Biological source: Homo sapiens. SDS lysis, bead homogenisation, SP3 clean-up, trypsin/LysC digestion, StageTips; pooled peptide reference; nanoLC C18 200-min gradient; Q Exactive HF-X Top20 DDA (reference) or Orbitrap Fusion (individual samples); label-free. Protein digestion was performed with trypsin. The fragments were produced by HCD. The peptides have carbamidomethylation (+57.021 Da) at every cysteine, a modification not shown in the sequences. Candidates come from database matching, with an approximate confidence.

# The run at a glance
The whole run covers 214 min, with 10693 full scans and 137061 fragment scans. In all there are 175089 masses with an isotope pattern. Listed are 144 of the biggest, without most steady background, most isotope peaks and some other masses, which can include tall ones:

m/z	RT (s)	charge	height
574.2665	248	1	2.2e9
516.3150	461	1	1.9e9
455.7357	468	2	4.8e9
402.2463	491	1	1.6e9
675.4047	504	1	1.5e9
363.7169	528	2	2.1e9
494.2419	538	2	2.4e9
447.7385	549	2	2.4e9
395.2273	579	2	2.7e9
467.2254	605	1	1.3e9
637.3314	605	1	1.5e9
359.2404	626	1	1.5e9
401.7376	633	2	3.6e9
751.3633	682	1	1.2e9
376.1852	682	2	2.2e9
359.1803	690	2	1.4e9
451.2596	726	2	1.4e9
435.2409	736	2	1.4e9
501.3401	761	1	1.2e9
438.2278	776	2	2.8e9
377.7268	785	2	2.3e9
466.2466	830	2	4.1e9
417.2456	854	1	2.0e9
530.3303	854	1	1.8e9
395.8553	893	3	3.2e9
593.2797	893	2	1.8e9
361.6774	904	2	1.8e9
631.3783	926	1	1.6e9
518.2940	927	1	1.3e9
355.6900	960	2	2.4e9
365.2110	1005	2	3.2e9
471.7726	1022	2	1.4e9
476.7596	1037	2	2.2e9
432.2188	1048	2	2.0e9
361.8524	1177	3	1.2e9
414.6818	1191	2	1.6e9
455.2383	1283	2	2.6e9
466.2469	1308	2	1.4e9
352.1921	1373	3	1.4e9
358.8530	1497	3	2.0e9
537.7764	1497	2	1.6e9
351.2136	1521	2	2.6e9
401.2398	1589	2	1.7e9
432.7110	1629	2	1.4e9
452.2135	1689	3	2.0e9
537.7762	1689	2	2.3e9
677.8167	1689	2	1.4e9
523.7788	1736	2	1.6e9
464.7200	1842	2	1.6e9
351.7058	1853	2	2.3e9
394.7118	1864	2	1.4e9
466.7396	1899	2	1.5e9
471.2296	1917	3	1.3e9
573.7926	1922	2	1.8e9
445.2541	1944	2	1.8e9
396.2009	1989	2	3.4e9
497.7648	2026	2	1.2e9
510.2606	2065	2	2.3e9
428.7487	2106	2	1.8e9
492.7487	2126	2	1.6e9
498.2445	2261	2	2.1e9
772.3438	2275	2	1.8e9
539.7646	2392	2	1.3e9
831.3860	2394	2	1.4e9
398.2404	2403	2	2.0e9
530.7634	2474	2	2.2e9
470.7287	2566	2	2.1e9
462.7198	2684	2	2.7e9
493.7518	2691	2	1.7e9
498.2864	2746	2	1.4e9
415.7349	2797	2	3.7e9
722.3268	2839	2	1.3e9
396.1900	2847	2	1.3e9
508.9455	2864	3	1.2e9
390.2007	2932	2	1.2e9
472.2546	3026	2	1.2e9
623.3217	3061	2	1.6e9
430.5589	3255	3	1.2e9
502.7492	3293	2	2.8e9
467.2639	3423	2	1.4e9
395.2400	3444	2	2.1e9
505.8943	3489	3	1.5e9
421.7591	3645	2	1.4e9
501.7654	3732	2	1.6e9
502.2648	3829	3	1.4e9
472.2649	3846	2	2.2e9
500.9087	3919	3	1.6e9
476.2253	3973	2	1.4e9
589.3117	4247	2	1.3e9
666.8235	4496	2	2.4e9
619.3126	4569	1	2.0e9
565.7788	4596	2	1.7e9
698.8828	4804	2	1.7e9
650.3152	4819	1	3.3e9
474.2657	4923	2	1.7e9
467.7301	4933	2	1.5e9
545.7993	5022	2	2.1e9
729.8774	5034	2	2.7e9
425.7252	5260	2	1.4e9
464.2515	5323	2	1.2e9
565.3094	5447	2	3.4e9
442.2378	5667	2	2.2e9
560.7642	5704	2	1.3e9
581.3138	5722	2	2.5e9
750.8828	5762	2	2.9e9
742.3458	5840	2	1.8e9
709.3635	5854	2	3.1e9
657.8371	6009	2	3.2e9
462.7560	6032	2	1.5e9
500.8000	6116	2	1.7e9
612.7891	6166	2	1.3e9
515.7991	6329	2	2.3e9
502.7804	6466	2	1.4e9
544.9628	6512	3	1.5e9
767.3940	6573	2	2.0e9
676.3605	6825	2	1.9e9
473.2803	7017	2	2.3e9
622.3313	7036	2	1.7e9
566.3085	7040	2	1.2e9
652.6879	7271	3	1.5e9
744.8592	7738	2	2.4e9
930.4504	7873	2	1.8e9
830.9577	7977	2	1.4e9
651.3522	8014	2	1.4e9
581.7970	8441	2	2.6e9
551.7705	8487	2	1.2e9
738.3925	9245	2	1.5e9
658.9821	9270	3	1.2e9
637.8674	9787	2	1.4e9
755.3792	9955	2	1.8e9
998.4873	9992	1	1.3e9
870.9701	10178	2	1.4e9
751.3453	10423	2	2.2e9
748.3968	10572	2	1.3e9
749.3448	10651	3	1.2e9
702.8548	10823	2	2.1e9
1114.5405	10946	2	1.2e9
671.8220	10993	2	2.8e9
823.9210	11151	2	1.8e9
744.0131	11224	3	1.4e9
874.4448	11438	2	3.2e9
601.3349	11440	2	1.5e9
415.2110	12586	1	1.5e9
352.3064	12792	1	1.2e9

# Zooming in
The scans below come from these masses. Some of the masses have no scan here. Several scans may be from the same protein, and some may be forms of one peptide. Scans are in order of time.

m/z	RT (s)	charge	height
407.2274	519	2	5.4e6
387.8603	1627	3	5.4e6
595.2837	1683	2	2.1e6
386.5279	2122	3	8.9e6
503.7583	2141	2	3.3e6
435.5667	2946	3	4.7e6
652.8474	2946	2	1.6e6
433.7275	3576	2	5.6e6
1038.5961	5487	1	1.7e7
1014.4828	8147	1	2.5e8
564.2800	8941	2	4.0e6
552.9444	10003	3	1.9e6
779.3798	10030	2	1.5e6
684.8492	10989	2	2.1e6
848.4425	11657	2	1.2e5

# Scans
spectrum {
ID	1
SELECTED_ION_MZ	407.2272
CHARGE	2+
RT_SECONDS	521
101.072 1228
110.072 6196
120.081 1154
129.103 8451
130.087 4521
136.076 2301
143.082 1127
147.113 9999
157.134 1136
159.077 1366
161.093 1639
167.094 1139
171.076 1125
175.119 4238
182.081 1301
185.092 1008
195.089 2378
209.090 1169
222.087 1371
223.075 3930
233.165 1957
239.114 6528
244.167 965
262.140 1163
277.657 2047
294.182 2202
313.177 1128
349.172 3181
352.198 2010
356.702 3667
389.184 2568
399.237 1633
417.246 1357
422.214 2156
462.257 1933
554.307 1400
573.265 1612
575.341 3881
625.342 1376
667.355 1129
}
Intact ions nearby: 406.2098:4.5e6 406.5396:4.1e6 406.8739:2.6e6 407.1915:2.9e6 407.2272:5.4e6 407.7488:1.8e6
Fragment matches: y1 = 147.113, y2 = 262.140, y3 = 349.172, y4 = 462.257, y5 = 575.341, y6²⁺ = 356.702, b2 = 239.114, b3 = 352.198, y1-H2O = 129.103, y1-NH3 = 130.087, H immonium = 110.072
Candidates, best first:
- THIISDK (fairly high)

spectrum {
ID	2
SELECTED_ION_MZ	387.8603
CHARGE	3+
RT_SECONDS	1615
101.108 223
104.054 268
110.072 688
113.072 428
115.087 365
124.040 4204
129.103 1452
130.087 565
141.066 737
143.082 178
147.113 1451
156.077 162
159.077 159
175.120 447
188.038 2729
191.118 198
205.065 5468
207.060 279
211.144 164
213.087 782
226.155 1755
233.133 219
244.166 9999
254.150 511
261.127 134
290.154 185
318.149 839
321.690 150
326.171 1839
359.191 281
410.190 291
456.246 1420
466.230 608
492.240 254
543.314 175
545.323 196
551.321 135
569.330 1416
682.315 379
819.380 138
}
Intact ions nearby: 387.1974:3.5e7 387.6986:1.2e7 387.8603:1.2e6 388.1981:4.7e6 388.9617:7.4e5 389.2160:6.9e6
Fragment matches: y1 = 175.120, y4 = 492.240, y5 = 682.315, y6 = 819.380, y6²⁺ = 410.190, b2 = 143.082, a2 = 115.087, H immonium = 110.072
Candidates, best first:
- AASLHW(+3.99)TSER (low)

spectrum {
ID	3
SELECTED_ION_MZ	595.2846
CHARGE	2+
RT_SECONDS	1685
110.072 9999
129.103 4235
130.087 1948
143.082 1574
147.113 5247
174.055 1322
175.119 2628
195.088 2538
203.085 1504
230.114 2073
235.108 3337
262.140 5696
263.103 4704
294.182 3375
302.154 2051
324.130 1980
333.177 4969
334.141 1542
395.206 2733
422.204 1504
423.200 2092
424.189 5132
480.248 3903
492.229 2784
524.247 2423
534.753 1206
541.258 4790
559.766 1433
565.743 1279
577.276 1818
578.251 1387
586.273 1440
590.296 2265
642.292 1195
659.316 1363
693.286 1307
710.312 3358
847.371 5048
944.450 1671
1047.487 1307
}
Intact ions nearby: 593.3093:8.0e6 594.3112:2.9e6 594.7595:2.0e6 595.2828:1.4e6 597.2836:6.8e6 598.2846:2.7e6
Fragment matches: y1 = 175.119, y5 = 710.312, y6 = 847.371, y6²⁺ = 424.189, y8 = 1047.487, y8²⁺ = 524.247, y9²⁺ = 559.766, b2 = 143.082, b3 = 230.114, y5-NH3 = 693.286, prec-H2O²⁺ = 586.273, H immonium = 110.072
Candidates, best first:
- AASLHW(+31.99)TSER (fairly high)

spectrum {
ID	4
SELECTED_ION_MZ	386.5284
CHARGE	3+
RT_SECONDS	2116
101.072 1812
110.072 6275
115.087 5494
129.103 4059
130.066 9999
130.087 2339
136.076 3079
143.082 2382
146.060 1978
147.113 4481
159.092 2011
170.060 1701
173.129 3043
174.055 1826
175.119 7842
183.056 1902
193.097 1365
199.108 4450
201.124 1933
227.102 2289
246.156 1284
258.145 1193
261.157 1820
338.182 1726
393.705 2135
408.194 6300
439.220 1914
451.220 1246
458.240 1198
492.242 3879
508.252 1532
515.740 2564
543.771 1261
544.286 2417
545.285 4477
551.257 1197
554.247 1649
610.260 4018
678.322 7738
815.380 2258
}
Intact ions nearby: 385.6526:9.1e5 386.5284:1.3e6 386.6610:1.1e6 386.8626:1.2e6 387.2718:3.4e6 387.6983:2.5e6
Against scan 3, the neutral mass is about 31.99 Da lighter. The peaks in common include scan 3's b2 and y1. Shifted by that mass, divided by the ion's charge: that scan's y5 to 678.322, y6 to 815.380, y6²⁺ to 408.194, y8²⁺ to 508.252, y9²⁺ to 543.771.
Fragment matches: y1 = 175.119, y4 = 492.242, y5 = 678.322, y6 = 815.380, y6²⁺ = 408.194, y8²⁺ = 508.252, y9²⁺ = 543.771, b2 = 143.082, a2 = 115.087, internal SLH = 338.182, H immonium = 110.072, W immonium = 159.092
Candidates, best first:
- AASLHWTSER (high)

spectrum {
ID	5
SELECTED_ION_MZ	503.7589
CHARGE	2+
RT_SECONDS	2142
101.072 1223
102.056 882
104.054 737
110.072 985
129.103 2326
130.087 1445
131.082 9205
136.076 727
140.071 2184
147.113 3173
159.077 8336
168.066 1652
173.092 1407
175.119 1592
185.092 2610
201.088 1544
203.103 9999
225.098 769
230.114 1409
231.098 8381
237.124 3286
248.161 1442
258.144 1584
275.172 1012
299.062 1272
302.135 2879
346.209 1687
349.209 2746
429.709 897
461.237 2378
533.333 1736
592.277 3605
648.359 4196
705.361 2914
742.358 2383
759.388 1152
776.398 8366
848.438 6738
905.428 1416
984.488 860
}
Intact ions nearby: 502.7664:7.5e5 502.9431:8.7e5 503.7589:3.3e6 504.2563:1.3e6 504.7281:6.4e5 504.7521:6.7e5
Fragment matches: y1 = 147.113, y2 = 248.161, y3 = 349.209, y5 = 533.333, y6 = 648.359, y8 = 848.438, b2 = 159.077, b3 = 230.114, y1-H2O = 129.103, y1-NH3 = 130.087, y7-H2O = 759.388, a2 = 131.082, E immonium = 102.056
Candidates, best first:
- SAAEDALTTK (high)

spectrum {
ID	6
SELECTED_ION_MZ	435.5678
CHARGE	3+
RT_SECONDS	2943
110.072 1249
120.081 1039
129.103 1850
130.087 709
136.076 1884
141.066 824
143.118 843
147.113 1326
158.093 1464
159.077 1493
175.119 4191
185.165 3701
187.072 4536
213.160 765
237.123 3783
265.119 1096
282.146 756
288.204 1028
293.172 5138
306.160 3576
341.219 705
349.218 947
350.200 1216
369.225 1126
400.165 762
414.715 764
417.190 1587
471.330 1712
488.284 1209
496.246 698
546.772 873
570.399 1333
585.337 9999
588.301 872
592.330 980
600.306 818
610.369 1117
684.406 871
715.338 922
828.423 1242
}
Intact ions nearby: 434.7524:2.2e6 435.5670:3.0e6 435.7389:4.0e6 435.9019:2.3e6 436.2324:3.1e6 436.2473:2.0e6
Fragment matches: y1 = 147.113, y5 = 600.306, y6 = 715.338, y7 = 828.423, y7²⁺ = 414.715, y8²⁺ = 496.246, y9²⁺ = 546.772, b2 = 213.160, y1-H2O = 129.103, y1-NH3 = 130.087, a2 = 185.165, H immonium = 110.072, Y immonium = 136.076
Candidates, best first:
- VITYLDHSTQK (fairly high)

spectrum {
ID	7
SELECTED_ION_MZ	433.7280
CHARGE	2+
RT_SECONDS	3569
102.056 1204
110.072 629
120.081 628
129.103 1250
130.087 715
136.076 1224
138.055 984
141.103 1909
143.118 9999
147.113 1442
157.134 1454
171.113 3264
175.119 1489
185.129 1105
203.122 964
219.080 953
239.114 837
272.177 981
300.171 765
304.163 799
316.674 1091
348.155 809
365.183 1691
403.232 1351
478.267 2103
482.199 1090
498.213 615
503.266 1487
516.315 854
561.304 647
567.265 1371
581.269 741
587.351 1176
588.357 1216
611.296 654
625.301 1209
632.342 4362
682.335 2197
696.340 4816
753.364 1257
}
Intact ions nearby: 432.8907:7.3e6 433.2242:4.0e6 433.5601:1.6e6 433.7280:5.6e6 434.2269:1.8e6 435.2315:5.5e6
Fragment matches: y1 = 147.113, y2 = 365.183, y3 = 478.267, y4 = 625.301, y5 = 696.340, b2 = 171.113, y1-H2O = 129.103, y1-NH3 = 130.087, y2-NH3 = 348.155, y4-CH4SO = 561.304, y5-CH4SO = 632.342, a2 = 143.118, internal AM(+15.99) = 219.080
Candidates, best first:
- AVAM(+15.99)LW(+31.99)K (fairly high)

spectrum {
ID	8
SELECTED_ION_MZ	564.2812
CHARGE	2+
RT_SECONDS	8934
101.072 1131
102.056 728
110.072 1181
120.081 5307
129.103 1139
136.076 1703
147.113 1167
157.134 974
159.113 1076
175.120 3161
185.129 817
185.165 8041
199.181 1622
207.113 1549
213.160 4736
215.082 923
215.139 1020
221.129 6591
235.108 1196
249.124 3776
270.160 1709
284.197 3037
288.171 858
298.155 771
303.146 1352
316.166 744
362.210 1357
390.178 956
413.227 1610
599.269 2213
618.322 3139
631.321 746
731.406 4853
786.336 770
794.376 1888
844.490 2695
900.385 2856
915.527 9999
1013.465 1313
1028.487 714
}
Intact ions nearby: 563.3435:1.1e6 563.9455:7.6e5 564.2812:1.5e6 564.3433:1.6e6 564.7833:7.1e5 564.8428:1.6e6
Fragment matches: y2 = 303.146, y3 = 390.178, y5 = 631.321, y5²⁺ = 316.166, y8 = 1028.487, a2 = 159.113, Q immonium = 101.072, H immonium = 110.072, F immonium = 120.081, Y immonium = 136.076
Candidates, best first:
- VSFYQLSHF (fairly high)

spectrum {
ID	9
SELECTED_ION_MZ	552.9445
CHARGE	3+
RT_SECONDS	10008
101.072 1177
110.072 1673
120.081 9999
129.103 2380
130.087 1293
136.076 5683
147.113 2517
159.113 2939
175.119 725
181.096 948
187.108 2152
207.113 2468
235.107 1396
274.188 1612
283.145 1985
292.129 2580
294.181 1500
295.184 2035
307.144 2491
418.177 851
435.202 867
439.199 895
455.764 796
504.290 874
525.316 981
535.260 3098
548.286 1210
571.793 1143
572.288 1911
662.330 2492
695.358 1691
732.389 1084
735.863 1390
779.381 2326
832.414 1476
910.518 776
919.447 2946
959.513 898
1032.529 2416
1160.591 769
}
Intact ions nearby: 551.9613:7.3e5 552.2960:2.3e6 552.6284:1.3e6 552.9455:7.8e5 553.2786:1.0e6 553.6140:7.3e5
Against scan 8, the neutral mass is about 529.26 Da heavier. Shifted by that mass: that scan's y2 to 832.414 (y6 here), y3 to 919.447 (y7 here), y5 to 1160.591 (y9 here).
Fragment matches: y1 = 147.113, y2 = 307.144, y3 = 435.202, y4 = 548.286, y5 = 695.358, y6 = 832.414, y7 = 919.447, y8 = 1032.529, y9 = 1160.591, y10²⁺ = 662.330, y11²⁺ = 735.863, y12²⁺ = 779.381, b2 = 187.108, y1-H2O = 129.103, y1-NH3 = 130.087, y3-NH3 = 418.177, y9-H2O²⁺ = 571.793, y9-NH3²⁺ = 572.288, a2 = 159.113, internal SF-CO = 207.113, internal SF = 235.107, internal YQ = 292.129, internal FYQ = 439.199, Q immonium = 101.072, H immonium = 110.072, F immonium = 120.081, Y immonium = 136.076
Candidates, best first:
- VSFYQLSHFLQCK (high)

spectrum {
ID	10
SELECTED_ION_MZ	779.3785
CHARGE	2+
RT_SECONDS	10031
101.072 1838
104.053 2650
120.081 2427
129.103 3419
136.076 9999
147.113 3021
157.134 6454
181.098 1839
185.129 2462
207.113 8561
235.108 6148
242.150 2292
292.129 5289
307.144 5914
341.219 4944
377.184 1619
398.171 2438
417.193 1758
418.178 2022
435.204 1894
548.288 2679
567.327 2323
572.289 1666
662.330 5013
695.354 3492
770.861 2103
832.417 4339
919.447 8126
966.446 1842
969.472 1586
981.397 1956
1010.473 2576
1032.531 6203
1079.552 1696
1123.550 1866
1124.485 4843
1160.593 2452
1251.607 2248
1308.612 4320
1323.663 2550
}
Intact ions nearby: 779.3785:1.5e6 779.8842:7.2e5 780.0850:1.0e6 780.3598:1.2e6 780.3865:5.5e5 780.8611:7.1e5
Compared with scan 9, the neutral mass is about 99.07 Da lighter. The peaks in common include scan 9's y3, y4, y5, y6, y7, y8, y9 and y10²⁺.
Fragment matches: y1 = 147.113, y2 = 307.144, y3 = 435.204, y4 = 548.288, y5 = 695.354, y6 = 832.417, y7 = 919.447, y8 = 1032.531, y9 = 1160.593, y10 = 1323.663, y10²⁺ = 662.330, b2 = 235.108, b3 = 398.171, b8 = 1010.473, b9 = 1123.550, b10 = 1251.607, y1-H2O = 129.103, y3-H2O = 417.193, y3-NH3 = 418.178, y9-NH3²⁺ = 572.289, a2 = 207.113, prec-NH3²⁺ = 770.861, internal QL = 242.150, internal YQ = 292.129, Q immonium = 101.072, F immonium = 120.081, Y immonium = 136.076
Candidates, best first:
- SFYQLSHFLQCK (high)

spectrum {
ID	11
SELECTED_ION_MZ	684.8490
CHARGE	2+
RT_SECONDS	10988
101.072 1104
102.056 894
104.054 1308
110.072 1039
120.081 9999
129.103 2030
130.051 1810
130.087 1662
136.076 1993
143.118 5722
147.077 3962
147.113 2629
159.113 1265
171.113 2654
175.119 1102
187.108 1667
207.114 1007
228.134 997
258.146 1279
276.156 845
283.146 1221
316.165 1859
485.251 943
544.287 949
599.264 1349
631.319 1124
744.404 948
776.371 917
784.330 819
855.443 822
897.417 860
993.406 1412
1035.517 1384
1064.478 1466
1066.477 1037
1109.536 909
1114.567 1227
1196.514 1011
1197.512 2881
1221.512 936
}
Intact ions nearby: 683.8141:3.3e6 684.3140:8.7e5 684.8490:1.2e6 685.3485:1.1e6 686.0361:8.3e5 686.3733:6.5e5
Compared with scan 9, this peptide measures about 288.13 Da lighter. Shared peaks include scan 9's b2. Shifted by that mass: that scan's y3 to 147.077 (y1 here), y6 to 544.287 (y4 here), y7 to 631.319 (y5 here), y8 to 744.404 (y6 here).
Fragment matches: y1 = 147.077, y4 = 544.287, y5 = 631.319, y5²⁺ = 316.165, y6 = 744.404, y8 = 1035.517, b2 = 187.108, b9 = 1109.536, y1-NH3 = 130.051, y7-NH3 = 855.443, a2 = 159.113, internal LSHF = 485.251, Q immonium = 101.072, H immonium = 110.072, F immonium = 120.081, Y immonium = 136.076
Candidates, best first:
- VSFYQLSHFLQ (high)

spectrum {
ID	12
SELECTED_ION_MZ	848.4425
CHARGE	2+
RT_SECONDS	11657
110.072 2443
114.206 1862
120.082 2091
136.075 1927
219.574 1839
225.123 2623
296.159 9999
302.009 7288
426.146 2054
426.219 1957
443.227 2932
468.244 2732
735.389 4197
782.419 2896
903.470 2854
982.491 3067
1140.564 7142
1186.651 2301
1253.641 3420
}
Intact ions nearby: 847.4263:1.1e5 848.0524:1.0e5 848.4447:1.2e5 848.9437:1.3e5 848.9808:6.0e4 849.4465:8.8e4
Fragment matches: y6 = 782.419, y8 = 982.491, y10 = 1140.564, y11 = 1253.641, b2 = 225.123, b3 = 296.159, b4 = 443.227, H immonium = 110.072, F immonium = 120.082
Candidates, best first:
- (+27.99)-VPAFLSAAEVEEHLR (very low)

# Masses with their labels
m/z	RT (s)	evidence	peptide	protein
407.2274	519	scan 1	THIISDK	CUL4A (or a close relative)
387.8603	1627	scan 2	AASLHW(+3.99)TSER (only a guess)	SDHD, if the peptide is right
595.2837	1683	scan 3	AASLHW(+31.99)TSER	SDHD
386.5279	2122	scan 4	AASLHWTSER	SDHD
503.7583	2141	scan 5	SAAEDALTTK	CRYM
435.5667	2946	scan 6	VITYLDHSTQK	CUL4A
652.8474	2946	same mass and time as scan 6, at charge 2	VITYLDHSTQK	CUL4A
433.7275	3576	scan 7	AVAM(+15.99)LW(+31.99)K	SDHD
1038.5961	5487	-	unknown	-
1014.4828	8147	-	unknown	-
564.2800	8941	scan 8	VSFYQLSHF	ATP2A2
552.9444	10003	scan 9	VSFYQLSHFLQCK	ATP2A2
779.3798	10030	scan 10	SFYQLSHFLQCK	ATP2A2
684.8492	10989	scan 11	VSFYQLSHFLQ	ATP2A2
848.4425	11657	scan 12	(+27.99)-VPAFLSAAEVEEHLR (only a guess)	CRYM, if the peptide is right

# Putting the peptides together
- Scans 1 and 6: 2 peptides of Cullin-4A (CUL4A, Q13619). These scans cover residues 180-186 and 274-284 of its 759 residues. 1 of the peptides could also come from a close relative.
- Scans 3, 4 and 7: 2 peptides of Succinate dehydrogenase [ubiquinone] cytochrome b small subunit, mitochondrial (SDHD, O14521). These scans cover residues 61-70 and 152-158 of its 159 residues. Scan 2 may belong here too.
- Scans 8, 9, 10 and 11: 4 peptides of Sarcoplasmic/endoplasmic reticulum calcium ATPase 2 (ATP2A2, P16615). These scans cover residues 864-876 of its 1042 residues.